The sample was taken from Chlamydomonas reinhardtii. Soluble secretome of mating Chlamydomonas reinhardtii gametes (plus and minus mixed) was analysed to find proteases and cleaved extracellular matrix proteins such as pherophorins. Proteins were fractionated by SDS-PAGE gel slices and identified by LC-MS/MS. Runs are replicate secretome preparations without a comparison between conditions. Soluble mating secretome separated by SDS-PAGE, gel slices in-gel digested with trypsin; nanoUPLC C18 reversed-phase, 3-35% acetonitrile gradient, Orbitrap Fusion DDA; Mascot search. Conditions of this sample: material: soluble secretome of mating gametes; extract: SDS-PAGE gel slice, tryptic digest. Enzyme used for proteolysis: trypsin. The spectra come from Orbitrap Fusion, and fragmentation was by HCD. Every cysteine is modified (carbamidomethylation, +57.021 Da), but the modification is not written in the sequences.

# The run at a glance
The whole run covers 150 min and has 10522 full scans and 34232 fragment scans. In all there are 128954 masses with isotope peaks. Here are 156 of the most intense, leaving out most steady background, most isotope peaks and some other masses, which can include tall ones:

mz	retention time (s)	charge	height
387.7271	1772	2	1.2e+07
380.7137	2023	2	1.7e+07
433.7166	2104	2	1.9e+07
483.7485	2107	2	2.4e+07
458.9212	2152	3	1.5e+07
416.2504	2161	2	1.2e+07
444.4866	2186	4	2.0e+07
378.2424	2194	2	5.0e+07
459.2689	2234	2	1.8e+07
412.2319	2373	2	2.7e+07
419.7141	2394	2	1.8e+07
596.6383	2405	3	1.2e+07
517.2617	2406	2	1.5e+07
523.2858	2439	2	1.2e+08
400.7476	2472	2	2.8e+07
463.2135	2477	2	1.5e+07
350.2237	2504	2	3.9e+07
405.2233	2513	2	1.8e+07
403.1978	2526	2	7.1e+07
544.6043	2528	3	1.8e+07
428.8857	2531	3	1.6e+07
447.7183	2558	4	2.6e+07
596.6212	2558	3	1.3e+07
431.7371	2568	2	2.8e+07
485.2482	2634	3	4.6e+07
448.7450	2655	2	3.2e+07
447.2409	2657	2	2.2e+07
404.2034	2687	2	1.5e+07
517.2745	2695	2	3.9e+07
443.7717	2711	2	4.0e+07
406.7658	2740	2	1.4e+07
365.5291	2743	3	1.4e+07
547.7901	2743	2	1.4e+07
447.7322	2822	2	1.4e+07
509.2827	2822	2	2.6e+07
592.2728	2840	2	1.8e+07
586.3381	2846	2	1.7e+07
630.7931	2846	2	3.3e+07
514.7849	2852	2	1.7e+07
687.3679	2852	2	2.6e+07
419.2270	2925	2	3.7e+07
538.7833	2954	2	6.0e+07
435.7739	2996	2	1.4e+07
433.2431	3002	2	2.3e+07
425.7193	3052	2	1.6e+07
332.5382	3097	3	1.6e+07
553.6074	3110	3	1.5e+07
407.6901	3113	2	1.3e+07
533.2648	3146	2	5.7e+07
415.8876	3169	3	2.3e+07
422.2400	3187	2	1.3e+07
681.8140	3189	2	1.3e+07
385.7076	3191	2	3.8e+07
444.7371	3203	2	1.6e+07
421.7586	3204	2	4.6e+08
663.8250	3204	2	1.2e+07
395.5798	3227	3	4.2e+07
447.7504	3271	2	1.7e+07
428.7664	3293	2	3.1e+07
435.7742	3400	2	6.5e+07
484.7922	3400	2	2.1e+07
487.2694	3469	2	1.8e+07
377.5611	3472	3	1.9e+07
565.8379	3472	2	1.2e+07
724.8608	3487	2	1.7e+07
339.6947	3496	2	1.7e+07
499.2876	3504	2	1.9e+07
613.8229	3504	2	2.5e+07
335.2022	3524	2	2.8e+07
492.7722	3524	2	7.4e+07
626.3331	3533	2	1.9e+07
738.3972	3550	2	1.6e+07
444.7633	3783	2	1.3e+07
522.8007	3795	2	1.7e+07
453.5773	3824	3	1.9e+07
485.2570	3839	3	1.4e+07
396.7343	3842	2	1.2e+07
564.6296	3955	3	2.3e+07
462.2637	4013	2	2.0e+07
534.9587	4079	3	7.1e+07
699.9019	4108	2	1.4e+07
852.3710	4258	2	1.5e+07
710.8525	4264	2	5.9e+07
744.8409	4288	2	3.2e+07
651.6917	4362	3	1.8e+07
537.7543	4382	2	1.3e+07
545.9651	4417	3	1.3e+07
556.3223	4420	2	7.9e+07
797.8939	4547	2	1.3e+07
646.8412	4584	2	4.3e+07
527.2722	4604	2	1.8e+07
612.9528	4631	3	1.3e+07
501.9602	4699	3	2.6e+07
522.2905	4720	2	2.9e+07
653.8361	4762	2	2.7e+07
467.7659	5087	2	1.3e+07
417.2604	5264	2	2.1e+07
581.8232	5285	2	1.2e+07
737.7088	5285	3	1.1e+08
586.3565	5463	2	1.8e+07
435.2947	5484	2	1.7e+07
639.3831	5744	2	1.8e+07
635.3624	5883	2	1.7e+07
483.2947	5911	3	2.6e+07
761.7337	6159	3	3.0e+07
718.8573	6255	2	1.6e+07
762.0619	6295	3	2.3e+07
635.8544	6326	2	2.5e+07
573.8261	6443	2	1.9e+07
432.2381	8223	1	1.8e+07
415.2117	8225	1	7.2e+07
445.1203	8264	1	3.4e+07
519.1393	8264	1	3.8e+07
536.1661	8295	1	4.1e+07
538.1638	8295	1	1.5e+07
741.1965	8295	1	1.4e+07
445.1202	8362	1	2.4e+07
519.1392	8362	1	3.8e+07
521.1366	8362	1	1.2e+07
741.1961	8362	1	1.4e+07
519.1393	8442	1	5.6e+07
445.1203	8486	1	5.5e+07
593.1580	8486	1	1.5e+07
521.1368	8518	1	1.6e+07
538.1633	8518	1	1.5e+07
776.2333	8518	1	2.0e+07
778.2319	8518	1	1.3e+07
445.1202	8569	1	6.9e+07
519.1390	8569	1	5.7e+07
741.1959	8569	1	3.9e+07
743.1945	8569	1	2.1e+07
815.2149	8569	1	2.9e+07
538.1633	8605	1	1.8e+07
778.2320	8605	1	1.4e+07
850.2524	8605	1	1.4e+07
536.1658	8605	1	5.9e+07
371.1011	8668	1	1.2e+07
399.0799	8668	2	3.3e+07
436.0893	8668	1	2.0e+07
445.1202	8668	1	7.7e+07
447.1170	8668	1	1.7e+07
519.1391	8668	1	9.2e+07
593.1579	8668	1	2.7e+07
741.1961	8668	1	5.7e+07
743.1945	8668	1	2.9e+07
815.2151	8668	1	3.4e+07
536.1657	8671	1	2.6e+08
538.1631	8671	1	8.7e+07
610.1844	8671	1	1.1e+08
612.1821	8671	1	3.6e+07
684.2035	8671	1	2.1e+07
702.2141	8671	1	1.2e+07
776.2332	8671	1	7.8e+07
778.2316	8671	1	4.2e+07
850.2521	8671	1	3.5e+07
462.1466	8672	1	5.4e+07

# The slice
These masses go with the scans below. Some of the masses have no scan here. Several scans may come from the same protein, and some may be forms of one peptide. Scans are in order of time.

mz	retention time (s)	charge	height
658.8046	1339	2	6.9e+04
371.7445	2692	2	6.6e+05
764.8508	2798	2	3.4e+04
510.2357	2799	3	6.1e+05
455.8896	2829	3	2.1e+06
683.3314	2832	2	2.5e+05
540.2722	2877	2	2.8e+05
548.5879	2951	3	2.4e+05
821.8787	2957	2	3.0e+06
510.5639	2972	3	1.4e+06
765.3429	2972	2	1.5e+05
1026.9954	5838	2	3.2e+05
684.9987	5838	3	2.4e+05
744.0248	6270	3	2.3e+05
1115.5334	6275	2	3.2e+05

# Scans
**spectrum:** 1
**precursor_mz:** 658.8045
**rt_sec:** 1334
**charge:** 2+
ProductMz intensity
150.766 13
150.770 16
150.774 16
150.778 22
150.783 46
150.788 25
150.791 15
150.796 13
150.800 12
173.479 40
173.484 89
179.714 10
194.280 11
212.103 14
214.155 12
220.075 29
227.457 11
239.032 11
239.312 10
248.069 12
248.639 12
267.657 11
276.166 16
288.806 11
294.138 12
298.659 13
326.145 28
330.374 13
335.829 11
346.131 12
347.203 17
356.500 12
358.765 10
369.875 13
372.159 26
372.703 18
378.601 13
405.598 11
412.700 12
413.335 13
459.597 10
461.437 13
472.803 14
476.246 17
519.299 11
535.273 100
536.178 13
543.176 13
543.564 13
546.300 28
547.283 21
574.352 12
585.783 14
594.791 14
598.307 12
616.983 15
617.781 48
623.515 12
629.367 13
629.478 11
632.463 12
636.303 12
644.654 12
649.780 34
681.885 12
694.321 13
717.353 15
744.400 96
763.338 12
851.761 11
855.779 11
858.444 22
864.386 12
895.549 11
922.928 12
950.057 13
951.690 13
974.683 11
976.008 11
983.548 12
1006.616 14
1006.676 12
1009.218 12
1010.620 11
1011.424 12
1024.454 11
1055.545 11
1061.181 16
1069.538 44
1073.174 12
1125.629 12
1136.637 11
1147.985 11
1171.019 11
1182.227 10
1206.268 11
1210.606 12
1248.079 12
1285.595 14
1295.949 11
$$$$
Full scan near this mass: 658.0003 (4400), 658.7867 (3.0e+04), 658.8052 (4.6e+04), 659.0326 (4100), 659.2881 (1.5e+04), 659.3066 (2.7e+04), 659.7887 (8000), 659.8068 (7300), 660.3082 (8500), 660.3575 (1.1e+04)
Best candidate: CSPNNPTGAAATR
Confidence in the match: firm, 99%
Also possible: none
Source protein: Aminotransferase class I/classII large domain-containing protein (CHLRE_17g734200v5, A8IW39)
Labelled peaks:
- a2, 220.075
- b2, 248.069
- y2, 276.166
- internal PNN, 326.145
- y3, 347.203
- y8++, 372.703
- y11++, 535.273
- y6, 546.300
- y8, 744.400
- y9, 858.444
- y11, 1069.538

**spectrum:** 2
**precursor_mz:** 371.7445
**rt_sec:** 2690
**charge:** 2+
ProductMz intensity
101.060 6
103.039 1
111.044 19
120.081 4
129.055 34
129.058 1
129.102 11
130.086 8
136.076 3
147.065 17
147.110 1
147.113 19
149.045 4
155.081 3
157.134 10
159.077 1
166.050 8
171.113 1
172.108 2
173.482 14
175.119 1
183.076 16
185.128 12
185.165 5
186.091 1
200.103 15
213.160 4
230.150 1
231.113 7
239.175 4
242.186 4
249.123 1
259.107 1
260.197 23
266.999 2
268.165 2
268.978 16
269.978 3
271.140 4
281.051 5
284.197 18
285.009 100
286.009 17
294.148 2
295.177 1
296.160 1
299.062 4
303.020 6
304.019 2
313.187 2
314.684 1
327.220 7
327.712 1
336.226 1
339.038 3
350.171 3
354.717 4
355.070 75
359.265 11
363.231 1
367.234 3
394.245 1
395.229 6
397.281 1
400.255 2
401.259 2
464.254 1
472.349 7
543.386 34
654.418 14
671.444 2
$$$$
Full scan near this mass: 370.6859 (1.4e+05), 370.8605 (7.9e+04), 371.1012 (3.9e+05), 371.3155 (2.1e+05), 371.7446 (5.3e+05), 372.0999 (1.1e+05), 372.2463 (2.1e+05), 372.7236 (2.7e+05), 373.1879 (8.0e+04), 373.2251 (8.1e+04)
Best candidate: AQALVLK
Confidence in the match: firm, 99%
Also possible: none
Source protein: PB1 domain-containing protein (CHLRE_10g430501v5, A0A2K3D9U2)
Labelled peaks:
- y1-H2O, 129.102
- y1-NH3, 130.086
- y1, 147.113
- a2, 172.108
- b2-NH3, 183.076
- b2, 200.103
- y2-H2O, 242.186
- y2, 260.197
- b3, 271.140
- internal ALV, 284.197
- internal QAL, 313.187
- y6-NH3++, 327.712
- y6++, 336.226
- y3, 359.265
- p-NH3++, 363.231
- internal ALVL, 397.281
- y4, 472.349
- y5, 543.386
- y6-NH3, 654.418
- y6, 671.444

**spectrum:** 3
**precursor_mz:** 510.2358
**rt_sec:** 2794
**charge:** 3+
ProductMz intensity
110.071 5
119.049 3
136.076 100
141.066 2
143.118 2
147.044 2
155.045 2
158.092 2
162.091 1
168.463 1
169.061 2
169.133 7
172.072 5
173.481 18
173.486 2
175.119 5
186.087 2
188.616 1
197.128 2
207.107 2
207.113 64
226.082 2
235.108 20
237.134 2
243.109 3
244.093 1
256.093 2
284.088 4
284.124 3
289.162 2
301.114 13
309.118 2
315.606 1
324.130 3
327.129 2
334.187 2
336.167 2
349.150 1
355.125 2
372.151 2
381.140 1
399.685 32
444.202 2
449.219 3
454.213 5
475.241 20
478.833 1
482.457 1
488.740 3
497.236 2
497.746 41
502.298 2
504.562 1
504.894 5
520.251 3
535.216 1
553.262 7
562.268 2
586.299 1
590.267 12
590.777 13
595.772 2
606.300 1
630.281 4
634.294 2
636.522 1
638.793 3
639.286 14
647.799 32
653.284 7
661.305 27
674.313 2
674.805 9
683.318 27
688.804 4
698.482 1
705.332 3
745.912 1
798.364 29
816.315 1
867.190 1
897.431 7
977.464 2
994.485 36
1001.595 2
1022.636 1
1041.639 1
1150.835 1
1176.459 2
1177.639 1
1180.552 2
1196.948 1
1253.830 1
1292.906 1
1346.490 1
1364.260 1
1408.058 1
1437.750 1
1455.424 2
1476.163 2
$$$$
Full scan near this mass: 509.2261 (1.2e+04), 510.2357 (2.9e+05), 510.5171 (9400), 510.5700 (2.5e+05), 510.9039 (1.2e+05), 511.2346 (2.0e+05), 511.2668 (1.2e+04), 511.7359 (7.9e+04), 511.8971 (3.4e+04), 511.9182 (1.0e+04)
Best candidate: YANGEPVHADWNR
Confidence in the match: firm, 99%
Also possible: none
Source protein: Aminotransferase class I/classII large domain-containing protein (CHLRE_17g734200v5, A8IW39)
Labelled peaks:
- imm(H), 110.071
- imm(Y), 136.076
- y1-NH3, 158.092
- internal PV-CO, 169.133
- internal NG, 172.072
- y1, 175.119
- internal AN, 186.087
- internal PV, 197.128
- a2, 207.113
- b2, 235.108
- internal VH, 237.134
- internal ANG, 243.109
- internal GEP, 284.124
- y2, 289.162
- internal NGE, 301.114
- internal HAD, 324.130
- internal PVH, 334.187
- b3, 349.150
- internal ANGE, 372.151
- y6++, 399.685
- y7++, 449.219
- y3, 475.241
- y8-H2O++, 488.740
- y8++, 497.746
- p-NH3+++, 504.562
- internal PVHAD, 520.251
- b5, 535.216
- y9-H2O++, 553.262
- y9++, 562.268
- y4, 590.267
- y10++, 590.777
- y11-H2O++, 638.793
- y11-NH3++, 639.286
- y11++, 647.799
- y5, 661.305
- y12-H2O++, 674.313
- y12-NH3++, 674.805
- y12++, 683.318
- y6, 798.364
- y7, 897.431
- y8-NH3, 977.464
- y8, 994.485
- y10, 1180.552

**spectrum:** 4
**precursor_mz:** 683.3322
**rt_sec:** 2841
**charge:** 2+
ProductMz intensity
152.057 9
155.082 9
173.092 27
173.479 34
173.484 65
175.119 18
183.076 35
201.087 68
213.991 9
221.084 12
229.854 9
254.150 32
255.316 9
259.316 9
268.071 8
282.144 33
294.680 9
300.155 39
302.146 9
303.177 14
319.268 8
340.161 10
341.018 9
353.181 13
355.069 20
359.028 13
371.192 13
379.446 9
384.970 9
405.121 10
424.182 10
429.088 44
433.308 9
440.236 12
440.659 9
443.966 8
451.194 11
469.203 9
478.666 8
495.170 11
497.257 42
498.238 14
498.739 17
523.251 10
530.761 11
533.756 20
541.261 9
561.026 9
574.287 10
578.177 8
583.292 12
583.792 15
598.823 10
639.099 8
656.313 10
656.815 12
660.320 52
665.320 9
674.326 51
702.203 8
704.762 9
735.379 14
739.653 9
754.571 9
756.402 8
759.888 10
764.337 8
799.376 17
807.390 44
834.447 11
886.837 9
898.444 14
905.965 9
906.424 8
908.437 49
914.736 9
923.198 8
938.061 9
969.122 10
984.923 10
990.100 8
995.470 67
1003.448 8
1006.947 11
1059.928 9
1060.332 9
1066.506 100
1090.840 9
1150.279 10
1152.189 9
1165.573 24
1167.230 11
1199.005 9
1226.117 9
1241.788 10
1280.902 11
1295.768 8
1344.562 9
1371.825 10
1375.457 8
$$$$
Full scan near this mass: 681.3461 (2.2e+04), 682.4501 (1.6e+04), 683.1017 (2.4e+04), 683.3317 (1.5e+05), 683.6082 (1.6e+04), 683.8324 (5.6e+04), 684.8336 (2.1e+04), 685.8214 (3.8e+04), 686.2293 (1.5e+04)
Best candidate: EAVASTFYGHAGR
Confidence in the match: firm, 99%
Also possible: none
Source protein: Aminotransferase class I/classII large domain-containing protein (CHLRE_17g734200v5, A8IW39)
Labelled peaks:
- a2, 173.092
- y1, 175.119
- b2-H2O, 183.076
- b2, 201.087
- b3-H2O, 282.144
- b3, 300.155
- y3, 303.177
- b4-H2O, 353.181
- b4, 371.192
- y4, 440.236
- y5, 497.257
- y9++, 498.238
- y10++, 533.756
- b6-H2O, 541.261
- y11-H2O++, 574.287
- y11++, 583.292
- y11++ isotope, 583.792
- y6, 660.320
- p-H2O++, 674.326
- y7, 807.390
- y8, 908.437
- y9, 995.470
- y10, 1066.506
- y11, 1165.573

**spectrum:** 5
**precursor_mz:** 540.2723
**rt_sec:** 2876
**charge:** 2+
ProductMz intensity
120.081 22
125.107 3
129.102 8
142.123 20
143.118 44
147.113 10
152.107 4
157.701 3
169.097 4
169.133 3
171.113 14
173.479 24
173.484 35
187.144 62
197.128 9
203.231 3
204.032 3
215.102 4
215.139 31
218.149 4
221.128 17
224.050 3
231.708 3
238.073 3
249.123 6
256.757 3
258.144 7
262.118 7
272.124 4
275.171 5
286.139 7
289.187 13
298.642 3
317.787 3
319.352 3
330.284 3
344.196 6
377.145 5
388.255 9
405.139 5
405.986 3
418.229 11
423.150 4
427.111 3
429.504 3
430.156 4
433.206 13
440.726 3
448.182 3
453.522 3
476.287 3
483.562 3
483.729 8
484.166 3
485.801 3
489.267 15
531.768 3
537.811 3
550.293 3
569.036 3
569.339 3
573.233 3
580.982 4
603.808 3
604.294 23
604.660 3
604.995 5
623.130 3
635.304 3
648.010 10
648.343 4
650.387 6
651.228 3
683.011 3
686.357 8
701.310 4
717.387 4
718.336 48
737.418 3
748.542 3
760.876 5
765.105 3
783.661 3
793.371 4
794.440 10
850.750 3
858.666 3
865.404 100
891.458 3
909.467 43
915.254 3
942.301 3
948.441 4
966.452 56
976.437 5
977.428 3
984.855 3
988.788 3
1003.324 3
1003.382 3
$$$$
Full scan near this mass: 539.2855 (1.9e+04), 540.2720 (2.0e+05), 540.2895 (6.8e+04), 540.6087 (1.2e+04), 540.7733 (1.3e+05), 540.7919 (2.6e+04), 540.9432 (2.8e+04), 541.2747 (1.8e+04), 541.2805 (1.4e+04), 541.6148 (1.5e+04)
Best candidate: ITFNDAEAAK
Confidence in the match: firm, 99%
Also possible: none
Source protein: Uncharacterized protein (CHLRE_03g176100v5, A8IDY8)
Labelled peaks:
- imm(F), 120.081
- y1-H2O, 129.102
- y1, 147.113
- a2, 187.144
- b2-H2O, 197.128
- b2, 215.139
- y2, 218.149
- internal TF-CO, 221.128
- internal TF, 249.123
- internal FN, 262.118
- internal AEA, 272.124
- y3, 289.187
- b3-H2O, 344.196
- internal FND, 377.145
- y4, 418.229
- internal NDAE, 430.156
- y8++, 433.206
- internal FNDA, 448.182
- y9++, 483.729
- y5, 489.267
- y6, 604.294
- y7-NH3, 701.310
- y7, 718.336
- y8, 865.404
- y9-H2O, 948.441
- y9, 966.452
Likely interfering peptide: AVDGSYVLQK, 2+, precursor 540.29. Ions: b2 171.113, y2 275.171, b3 286.139, y3 388.255, y5 650.387, y6 737.418, y7 794.440, y8 909.467

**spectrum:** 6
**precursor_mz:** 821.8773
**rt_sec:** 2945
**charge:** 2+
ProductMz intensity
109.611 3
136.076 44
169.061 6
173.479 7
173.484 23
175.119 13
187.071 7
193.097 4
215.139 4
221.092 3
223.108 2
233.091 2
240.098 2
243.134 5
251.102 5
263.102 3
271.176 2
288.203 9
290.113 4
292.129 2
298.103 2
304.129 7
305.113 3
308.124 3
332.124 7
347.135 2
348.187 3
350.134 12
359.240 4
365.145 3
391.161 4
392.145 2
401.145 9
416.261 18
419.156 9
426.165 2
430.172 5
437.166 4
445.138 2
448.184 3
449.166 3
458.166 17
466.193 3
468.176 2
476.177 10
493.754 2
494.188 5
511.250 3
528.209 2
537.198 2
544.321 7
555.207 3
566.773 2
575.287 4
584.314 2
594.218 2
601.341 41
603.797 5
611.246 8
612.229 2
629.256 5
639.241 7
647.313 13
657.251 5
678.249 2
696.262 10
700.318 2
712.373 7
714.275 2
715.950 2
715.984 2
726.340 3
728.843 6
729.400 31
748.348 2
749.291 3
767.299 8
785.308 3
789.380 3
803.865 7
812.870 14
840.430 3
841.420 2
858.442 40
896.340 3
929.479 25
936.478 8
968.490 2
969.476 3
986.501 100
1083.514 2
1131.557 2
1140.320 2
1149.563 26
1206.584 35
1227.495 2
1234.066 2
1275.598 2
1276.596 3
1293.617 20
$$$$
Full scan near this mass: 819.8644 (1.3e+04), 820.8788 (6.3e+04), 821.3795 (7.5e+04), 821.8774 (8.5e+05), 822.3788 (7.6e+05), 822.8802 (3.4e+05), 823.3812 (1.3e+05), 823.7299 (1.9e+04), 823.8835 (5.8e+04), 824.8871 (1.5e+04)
Best candidate: EGYSGYGAEQGQGALR
Confidence in the match: firm, 99%
Also possible: none
Source protein: Aminotransferase class I/classII large domain-containing protein (CHLRE_17g734200v5, A8IW39)
Labelled peaks:
- imm(Y), 136.076
- b2-H2O, 169.061
- y1, 175.119
- b2, 187.071
- internal GY-CO, 193.097
- internal GY, 221.092
- internal YS-CO, 223.108
- internal YS-H2O, 233.091
- internal YS, 251.102
- y2-NH3, 271.176
- y2, 288.203
- internal GYS-H2O, 290.113
- internal YGA, 292.129
- internal GYS, 308.124
- b3-H2O, 332.124
- b3, 350.134
- y3, 359.240
- internal GYSG, 365.145
- y4, 416.261
- b4-H2O, 419.156
- b4, 437.166
- a5, 466.193
- b5-H2O, 476.177
- y10++, 493.754
- b5, 494.188
- y5, 544.321
- y11-NH3++, 566.773
- y11++, 575.287
- y6-NH3, 584.314
- y6, 601.341
- y12++, 603.797
- a6, 629.256
- b6-H2O, 639.241
- y13++, 647.313
- b6, 657.251
- b7-H2O, 696.262
- y7-NH3, 712.373
- b7, 714.275
- y14++, 728.843
- y7, 729.400
- y15-H2O++, 748.348
- b8-H2O, 767.299
- b8, 785.308
- p-H2O++, 812.870
- y8-H2O, 840.430
- y8-NH3, 841.420
- y8, 858.442
- b9-H2O, 896.340
- y9, 929.479
- y10-H2O, 968.490
- y10-NH3, 969.476
- y10, 986.501
- y11-H2O, 1131.557
- y11, 1149.563
- y12, 1206.584
- b12, 1227.495
- y13-H2O, 1275.598
- y13-NH3, 1276.596
- y13, 1293.617
Likely interfering peptide: LEEGEM[+15.9949]PLNTYSNK, 2+, precursor 820.88. Ions: b2 243.134, y3 348.187, y4 511.250, y6 726.340, y8 936.478, y9 1083.514

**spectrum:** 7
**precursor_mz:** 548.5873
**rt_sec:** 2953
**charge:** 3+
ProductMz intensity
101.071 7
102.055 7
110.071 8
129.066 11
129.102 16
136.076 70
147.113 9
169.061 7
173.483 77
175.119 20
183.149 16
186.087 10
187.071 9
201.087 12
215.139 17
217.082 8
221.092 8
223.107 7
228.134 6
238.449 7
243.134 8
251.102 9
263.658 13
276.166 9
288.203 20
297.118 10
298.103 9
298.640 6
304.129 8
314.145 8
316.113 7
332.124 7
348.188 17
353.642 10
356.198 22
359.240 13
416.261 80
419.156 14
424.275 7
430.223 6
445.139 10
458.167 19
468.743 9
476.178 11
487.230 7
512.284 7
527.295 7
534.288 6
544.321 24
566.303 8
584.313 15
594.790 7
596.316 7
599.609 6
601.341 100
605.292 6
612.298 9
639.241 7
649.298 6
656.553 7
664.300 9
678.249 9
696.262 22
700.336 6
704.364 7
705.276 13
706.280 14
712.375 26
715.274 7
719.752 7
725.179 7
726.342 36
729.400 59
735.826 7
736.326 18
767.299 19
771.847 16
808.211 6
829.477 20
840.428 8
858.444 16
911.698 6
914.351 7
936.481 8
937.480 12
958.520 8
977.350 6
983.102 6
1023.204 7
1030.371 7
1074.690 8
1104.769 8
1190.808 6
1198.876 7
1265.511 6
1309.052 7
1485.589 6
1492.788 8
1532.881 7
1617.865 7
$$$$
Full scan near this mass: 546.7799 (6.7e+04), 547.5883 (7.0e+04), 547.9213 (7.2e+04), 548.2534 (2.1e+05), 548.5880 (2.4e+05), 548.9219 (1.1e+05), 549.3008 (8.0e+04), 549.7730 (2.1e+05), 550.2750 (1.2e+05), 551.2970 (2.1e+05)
Best candidate: EGYSGYGAEQGQGALR with an M+1 precursor
Confidence in the match: firm, 99%
Also possible: none
Source protein: Aminotransferase class I/classII large domain-containing protein (CHLRE_17g734200v5, A8IW39)
Labelled peaks:
- imm(Q), 101.071
- a1, 102.055
- internal GA, 129.066
- imm(Y), 136.076
- b2-H2O, 169.061
- y1, 175.119
- internal QG, 186.087
- b2, 187.071
- internal AE, 201.087
- internal GY, 221.092
- internal YS-CO, 223.107
- internal YS, 251.102
- y2, 288.203
- internal QGQ, 314.145
- b3-H2O, 332.124
- y3, 359.240
- y4, 416.261
- b4-H2O, 419.156
- b5-H2O, 476.178
- y5-NH3, 527.295
- y5, 544.321
- y6-NH3, 584.313
- y12-H2O++, 594.790
- y6, 601.341
- b6-H2O, 639.241
- b7-H2O, 696.262
- y7-NH3, 712.375
- y7, 729.400
- b8-H2O, 767.299
- y8-H2O, 840.428
- y8, 858.444
- b9, 914.351

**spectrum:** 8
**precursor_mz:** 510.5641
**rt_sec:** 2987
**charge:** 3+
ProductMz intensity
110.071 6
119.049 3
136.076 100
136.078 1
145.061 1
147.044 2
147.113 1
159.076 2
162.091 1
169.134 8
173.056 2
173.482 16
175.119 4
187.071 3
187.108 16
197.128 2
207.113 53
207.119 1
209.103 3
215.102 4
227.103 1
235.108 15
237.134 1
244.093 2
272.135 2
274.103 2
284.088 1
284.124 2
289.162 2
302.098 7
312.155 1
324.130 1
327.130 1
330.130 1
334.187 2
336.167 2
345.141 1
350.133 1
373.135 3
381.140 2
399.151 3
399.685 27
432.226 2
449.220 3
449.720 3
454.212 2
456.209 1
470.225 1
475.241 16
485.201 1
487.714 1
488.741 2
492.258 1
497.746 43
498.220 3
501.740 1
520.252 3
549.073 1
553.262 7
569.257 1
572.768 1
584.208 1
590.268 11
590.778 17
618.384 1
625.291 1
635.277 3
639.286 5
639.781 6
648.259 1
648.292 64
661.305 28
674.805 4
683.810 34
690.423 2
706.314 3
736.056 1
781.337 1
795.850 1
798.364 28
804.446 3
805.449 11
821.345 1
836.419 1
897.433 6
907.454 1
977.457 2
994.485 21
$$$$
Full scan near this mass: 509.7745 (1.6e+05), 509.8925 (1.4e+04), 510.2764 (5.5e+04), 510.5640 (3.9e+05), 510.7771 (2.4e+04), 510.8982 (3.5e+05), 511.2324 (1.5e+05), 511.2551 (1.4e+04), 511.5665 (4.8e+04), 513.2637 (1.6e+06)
Against scan 3, this peptide measures about 0.98 Da heavier. Shared peaks include that scan's y5, y6, y6++, y7, y7++, y8, y8++ and y10++. Shifted by that mass, divided by the ion's charge: that scan's b3 to 350.133, y11++ to 648.292, y12++ to 683.810.
Best candidate: YAN[+0.9840]GEPVHADWNR
Confidence in the match: firm, 99%
Also possible: none
Source protein: Aminotransferase class I/classII large domain-containing protein (CHLRE_17g734200v5, A8IW39)
Labelled peaks:
- imm(H), 110.071
- imm(Y), 136.076
- internal N[+0.9840]G-CO, 145.061
- internal AN[+0.9840]-CO, 159.076
- internal PV-CO, 169.134
- internal N[+0.9840]G, 173.056
- y1, 175.119
- internal AN[+0.9840], 187.071
- internal PV, 197.128
- a2, 207.113
- internal HA, 209.103
- internal EP, 227.103
- b2, 235.108
- internal VH, 237.134
- internal AN[+0.9840]G, 244.093
- y2-NH3, 272.135
- internal N[+0.9840]GE-H2O, 284.088
- internal GEP, 284.124
- y2, 289.162
- internal N[+0.9840]GE, 302.098
- internal HAD, 324.130
- internal PVH, 334.187
- b3, 350.133
- internal AN[+0.9840]GE, 373.135
- internal N[+0.9840]GEP, 399.151
- y6++, 399.685
- y7++, 449.220
- y7++ isotope, 449.720
- y12+++, 456.209
- y3, 475.241
- y8-H2O++, 488.741
- y8++, 497.746
- internal PVHAD, 520.252
- y9-H2O++, 553.262
- y4, 590.268
- y10++, 590.778
- y11-H2O++, 639.286
- y11-NH3++, 639.781
- y11++, 648.292
- y5, 661.305
- y12-H2O++, 674.805
- y12++, 683.810
- y6-NH3, 781.337
- y6, 798.364
- y7, 897.433
- y8-NH3, 977.457
- y8, 994.485

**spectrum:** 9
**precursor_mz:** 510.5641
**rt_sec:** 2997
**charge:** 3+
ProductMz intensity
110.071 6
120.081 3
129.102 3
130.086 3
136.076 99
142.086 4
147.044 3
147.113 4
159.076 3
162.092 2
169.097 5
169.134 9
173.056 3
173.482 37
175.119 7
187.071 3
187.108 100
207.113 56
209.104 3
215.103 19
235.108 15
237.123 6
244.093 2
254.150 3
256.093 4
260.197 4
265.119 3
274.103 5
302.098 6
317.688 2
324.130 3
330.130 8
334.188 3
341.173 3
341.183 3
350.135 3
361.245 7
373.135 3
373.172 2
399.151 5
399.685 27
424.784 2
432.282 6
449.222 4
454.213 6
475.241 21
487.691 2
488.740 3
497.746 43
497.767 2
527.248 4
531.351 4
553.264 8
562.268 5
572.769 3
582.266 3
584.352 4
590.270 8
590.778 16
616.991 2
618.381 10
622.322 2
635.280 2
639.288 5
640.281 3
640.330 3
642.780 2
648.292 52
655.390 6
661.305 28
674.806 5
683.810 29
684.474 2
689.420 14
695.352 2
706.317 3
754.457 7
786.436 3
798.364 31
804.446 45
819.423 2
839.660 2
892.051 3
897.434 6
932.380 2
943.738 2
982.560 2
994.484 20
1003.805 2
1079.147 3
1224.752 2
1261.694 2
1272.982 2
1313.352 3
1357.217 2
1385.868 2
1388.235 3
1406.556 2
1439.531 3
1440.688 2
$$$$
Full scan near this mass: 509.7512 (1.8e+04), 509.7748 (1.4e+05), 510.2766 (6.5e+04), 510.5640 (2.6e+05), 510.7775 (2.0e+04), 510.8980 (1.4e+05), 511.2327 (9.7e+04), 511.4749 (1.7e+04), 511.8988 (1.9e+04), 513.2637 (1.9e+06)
Same precursor as scan 8 and at about the same time. The peaks in common include that scan's y6++, y7, y7++, y8, y8++, y10++, y11++ and y12++.
Best candidate: YAN[+0.9840]GEPVHADWNR
Confidence in the match: firm, 99%
Also possible: none
Source protein: Aminotransferase class I/classII large domain-containing protein (CHLRE_17g734200v5, A8IW39)
Labelled peaks:
- imm(H), 110.071
- imm(Y), 136.076
- internal AN[+0.9840]-CO, 159.076
- internal N[+0.9840]G, 173.056
- y1, 175.119
- internal AN[+0.9840], 187.071
- a2, 207.113
- internal HA, 209.104
- b2, 235.108
- internal AN[+0.9840]G, 244.093
- internal N[+0.9840]GE, 302.098
- internal HAD, 324.130
- internal PVH, 334.188
- b3, 350.135
- internal AN[+0.9840]GE, 373.135
- internal N[+0.9840]GEP, 399.151
- y6++, 399.685
- y7++, 449.222
- y3, 475.241
- y8-H2O++, 488.740
- y8++, 497.746
- y9-H2O++, 553.264
- y9++, 562.268
- y10-NH3++, 582.266
- y4, 590.270
- y10++, 590.778
- y11-H2O++, 639.288
- y11++, 648.292
- y5, 661.305
- y12-H2O++, 674.806
- y12++, 683.810
- y6, 798.364
- y7, 897.434
- y8, 994.484

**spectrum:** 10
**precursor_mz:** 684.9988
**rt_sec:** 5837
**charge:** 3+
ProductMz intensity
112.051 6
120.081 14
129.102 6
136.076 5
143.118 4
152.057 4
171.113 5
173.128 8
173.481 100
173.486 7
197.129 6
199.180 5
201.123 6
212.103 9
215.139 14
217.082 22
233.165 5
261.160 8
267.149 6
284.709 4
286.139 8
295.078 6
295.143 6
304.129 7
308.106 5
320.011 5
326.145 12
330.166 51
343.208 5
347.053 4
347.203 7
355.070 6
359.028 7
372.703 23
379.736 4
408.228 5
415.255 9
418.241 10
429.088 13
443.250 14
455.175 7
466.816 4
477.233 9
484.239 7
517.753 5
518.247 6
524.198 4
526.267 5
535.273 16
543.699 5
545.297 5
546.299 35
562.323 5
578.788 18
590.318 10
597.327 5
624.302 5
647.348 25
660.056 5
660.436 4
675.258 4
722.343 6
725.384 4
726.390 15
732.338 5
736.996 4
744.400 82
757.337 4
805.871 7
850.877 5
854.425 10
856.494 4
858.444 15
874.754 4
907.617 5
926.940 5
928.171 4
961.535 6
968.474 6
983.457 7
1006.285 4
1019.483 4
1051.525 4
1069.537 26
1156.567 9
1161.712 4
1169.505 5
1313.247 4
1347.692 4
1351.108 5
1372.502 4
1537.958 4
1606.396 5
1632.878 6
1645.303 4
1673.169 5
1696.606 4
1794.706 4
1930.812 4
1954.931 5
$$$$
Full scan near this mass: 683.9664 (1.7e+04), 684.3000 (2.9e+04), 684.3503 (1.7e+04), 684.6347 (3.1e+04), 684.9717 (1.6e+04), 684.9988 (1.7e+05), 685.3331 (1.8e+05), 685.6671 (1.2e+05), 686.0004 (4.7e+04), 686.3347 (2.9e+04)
Against scan 1, the neutral mass is about 736.38 Da heavier. Shared peaks include that scan's y3, y6, y8, y8++, y9, y11 and y11++.
Best candidate: TDIIFFCSPNNPTGAAATR
Confidence in the match: firm, 99%
Also possible: none
Source protein: Aminotransferase class I/classII large domain-containing protein (CHLRE_17g734200v5, A8IW39)
Labelled peaks:
- imm(F), 120.081
- internal PN, 212.103
- b2, 217.082
- internal IF-CO, 233.165
- internal IF, 261.160
- internal FF-CO, 267.149
- internal FF, 295.143
- internal FC, 308.106
- internal PNN, 326.145
- b3, 330.166
- y3, 347.203
- y8++, 372.703
- internal IFF, 408.228
- a4, 415.255
- y4, 418.241
- b4, 443.250
- internal FFC, 455.175
- y11-H2O++, 526.267
- y11++, 535.273
- y6, 546.299
- a5, 562.323
- y12++, 578.788
- b5, 590.318
- y7, 647.348
- y8-H2O, 726.390
- y14++, 732.338
- y8, 744.400
- y15++, 805.871
- y9, 858.444
- y11-H2O, 1051.525
- y11, 1069.537
- y12, 1156.567

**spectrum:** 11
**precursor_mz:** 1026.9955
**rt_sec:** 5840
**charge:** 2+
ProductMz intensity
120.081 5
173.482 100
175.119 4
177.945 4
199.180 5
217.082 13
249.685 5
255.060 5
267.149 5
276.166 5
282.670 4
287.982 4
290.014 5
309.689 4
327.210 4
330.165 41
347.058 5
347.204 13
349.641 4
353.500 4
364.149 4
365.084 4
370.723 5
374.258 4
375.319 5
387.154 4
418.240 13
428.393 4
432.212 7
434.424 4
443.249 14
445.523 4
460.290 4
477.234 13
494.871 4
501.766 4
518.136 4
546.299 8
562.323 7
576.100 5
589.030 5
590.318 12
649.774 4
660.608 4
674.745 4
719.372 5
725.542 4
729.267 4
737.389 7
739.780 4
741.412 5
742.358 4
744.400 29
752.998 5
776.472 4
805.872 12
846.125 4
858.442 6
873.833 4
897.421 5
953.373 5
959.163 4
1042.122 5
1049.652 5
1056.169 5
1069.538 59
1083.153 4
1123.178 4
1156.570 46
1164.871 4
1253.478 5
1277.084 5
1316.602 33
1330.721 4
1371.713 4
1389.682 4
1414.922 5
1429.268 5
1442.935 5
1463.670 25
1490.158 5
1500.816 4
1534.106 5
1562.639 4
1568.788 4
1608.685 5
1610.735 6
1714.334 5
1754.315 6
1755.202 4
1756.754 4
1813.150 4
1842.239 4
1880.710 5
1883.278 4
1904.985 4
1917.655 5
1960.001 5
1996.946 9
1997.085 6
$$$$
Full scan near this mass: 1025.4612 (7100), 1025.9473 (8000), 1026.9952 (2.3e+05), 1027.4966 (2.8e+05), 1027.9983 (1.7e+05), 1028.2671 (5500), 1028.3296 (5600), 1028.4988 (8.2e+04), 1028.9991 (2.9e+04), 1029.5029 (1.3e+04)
The same neutral mass as scan 10, at another charge and at about the same time. Shared peaks include that scan's y3, y4, y6, y8, y9, y11, y12 and y15++.
Best candidate: TDIIFFCSPNNPTGAAATR
Confidence in the match: firm, 99%
Also possible: none
Source protein: Aminotransferase class I/classII large domain-containing protein (CHLRE_17g734200v5, A8IW39)
Labelled peaks:
- imm(F), 120.081
- y1, 175.119
- b2, 217.082
- y2, 276.166
- b3, 330.165
- y3, 347.204
- y4, 418.240
- b4, 443.249
- y6, 546.299
- a5, 562.323
- b5, 590.318
- b6-H2O, 719.372
- b6, 737.389
- y8, 744.400
- y15++, 805.872
- y9, 858.442
- b7, 897.421
- y11, 1069.538
- y12, 1156.570
- y13, 1316.602
- y14, 1463.670
- y15, 1610.735

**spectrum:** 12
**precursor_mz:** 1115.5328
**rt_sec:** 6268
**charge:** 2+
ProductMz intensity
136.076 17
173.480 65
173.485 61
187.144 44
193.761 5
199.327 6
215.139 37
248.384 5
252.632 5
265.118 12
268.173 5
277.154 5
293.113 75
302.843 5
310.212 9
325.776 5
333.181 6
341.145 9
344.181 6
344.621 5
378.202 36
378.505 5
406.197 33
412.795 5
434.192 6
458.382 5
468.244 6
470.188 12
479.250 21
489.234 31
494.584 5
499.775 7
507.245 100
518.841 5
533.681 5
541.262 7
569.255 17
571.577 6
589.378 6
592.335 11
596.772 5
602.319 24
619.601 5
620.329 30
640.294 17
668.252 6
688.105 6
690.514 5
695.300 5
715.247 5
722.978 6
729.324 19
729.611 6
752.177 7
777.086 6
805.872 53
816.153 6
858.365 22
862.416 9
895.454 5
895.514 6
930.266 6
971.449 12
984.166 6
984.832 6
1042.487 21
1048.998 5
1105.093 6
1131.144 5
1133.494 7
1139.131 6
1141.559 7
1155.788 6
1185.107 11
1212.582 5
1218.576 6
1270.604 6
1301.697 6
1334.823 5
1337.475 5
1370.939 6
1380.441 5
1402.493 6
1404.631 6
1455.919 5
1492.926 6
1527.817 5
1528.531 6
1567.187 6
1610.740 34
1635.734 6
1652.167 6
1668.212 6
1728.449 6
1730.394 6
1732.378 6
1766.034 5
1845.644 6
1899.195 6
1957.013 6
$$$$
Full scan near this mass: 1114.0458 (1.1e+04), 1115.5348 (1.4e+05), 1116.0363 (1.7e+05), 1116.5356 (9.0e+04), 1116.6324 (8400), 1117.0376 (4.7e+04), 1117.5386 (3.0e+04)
Best candidate: TIYEIPGADEVAIETCSFSK
Confidence in the match: firm, 99%
Also possible: none
Source protein: Aminotransferase class I/classII large domain-containing protein (CHLRE_17g734200v5, A8IW39)
Labelled peaks:
- imm(Y), 136.076
- a2, 187.144
- b2, 215.139
- internal YE-CO, 265.118
- internal IY, 277.154
- internal YE, 293.113
- internal PGAD, 341.145
- internal IET, 344.181
- b3, 378.202
- internal IYE, 406.197
- y4, 468.244
- internal PGADE, 470.188
- a4, 479.250
- b4-H2O, 489.234
- b4, 507.245
- internal PGADEV, 569.255
- a5, 592.335
- b5-H2O, 602.319
- b5, 620.329
- y6, 729.324
- y15++, 805.872
- y7, 858.365
- y16++, 862.416
- y8, 971.449
- y9, 1042.487
- y10, 1141.559
- y11, 1270.604
- y15, 1610.740

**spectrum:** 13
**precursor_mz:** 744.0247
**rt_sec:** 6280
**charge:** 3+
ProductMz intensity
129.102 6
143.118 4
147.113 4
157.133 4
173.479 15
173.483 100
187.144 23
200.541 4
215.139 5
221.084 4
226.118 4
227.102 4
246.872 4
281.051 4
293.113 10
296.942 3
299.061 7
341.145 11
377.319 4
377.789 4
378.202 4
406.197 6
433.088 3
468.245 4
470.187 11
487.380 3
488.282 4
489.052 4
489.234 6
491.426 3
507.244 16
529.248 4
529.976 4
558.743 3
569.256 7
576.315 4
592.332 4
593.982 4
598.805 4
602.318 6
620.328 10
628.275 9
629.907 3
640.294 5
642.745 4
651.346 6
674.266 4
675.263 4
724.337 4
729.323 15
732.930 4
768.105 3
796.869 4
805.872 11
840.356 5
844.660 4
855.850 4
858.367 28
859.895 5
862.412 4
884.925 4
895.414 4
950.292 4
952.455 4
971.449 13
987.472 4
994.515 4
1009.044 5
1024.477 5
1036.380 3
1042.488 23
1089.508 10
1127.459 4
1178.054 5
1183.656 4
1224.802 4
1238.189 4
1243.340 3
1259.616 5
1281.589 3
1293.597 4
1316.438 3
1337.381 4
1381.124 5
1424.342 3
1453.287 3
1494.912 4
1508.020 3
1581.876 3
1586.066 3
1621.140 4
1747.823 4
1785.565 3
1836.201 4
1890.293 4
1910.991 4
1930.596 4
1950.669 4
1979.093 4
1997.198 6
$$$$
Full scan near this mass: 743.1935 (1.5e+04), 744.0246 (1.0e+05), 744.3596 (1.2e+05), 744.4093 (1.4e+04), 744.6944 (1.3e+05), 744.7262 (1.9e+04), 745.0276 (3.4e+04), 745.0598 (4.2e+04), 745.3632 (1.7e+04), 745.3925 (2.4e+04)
The same neutral mass as scan 12, at another charge and at about the same time. Recurring here: that scan's b5, y4, y6, y7, y8, y9, y15++ and y16++.
Best candidate: TIYEIPGADEVAIETCSFSK
Confidence in the match: firm, 99%
Also possible: none
Source protein: Aminotransferase class I/classII large domain-containing protein (CHLRE_17g734200v5, A8IW39)
Labelled peaks:
- y1-H2O, 129.102
- y1, 147.113
- a2, 187.144
- b2, 215.139
- internal PGA, 226.118
- internal PGAD, 341.145
- b3, 378.202
- internal IYE, 406.197
- y4, 468.245
- internal PGADE, 470.187
- b4-H2O, 489.234
- b4, 507.244
- internal PGADEV, 569.256
- a5, 592.332
- b5-H2O, 602.318
- b5, 620.328
- y5, 628.275
- y6, 729.323
- y15-H2O++, 796.869
- y15++, 805.872
- y7-H2O, 840.356
- y7, 858.367
- y16++, 862.412
- y8, 971.449
- y9-H2O, 1024.477
- y9, 1042.488
- b10, 1089.508
- b12, 1259.616

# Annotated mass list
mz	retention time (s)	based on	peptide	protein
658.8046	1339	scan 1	CSPNNPTGAAATR	Aminotransferase class I/classII large domain-containing protein (A8IW39)
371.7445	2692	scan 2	AQALVLK	PB1 domain-containing protein (A0A2K3D9U2)
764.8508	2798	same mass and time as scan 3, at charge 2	YANGEPVHADWNR	Aminotransferase class I/classII large domain-containing protein (A8IW39)
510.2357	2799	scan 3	YANGEPVHADWNR	Aminotransferase class I/classII large domain-containing protein (A8IW39)
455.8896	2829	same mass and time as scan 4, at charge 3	EAVASTFYGHAGR	Aminotransferase class I/classII large domain-containing protein (A8IW39)
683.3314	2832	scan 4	EAVASTFYGHAGR	Aminotransferase class I/classII large domain-containing protein (A8IW39)
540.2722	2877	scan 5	ITFNDAEAAK	Uncharacterized protein (A8IDY8)
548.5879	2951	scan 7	EGYSGYGAEQGQGALR with an M+1 precursor	Aminotransferase class I/classII large domain-containing protein (A8IW39)
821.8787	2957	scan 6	EGYSGYGAEQGQGALR	Aminotransferase class I/classII large domain-containing protein (A8IW39)
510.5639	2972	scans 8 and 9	YAN[+0.9840]GEPVHADWNR	Aminotransferase class I/classII large domain-containing protein (A8IW39)
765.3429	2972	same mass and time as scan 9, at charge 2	YAN[+0.9840]GEPVHADWNR	Aminotransferase class I/classII large domain-containing protein (A8IW39)
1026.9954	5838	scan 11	TDIIFFCSPNNPTGAAATR	Aminotransferase class I/classII large domain-containing protein (A8IW39)
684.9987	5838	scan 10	TDIIFFCSPNNPTGAAATR	Aminotransferase class I/classII large domain-containing protein (A8IW39)
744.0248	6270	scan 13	TIYEIPGADEVAIETCSFSK	Aminotransferase class I/classII large domain-containing protein (A8IW39)
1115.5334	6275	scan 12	TIYEIPGADEVAIETCSFSK	Aminotransferase class I/classII large domain-containing protein (A8IW39)

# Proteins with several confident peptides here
- Scans 1, 3, 4, 6, 7, 8, 9, 10, 11, 12 and 13: 6 peptides of Aminotransferase class I/classII large domain-containing protein (CHLRE_17g734200v5, A8IW39). These scans cover residues 102-130, 210-228, 263-282 and 302-314 of its 441 residues.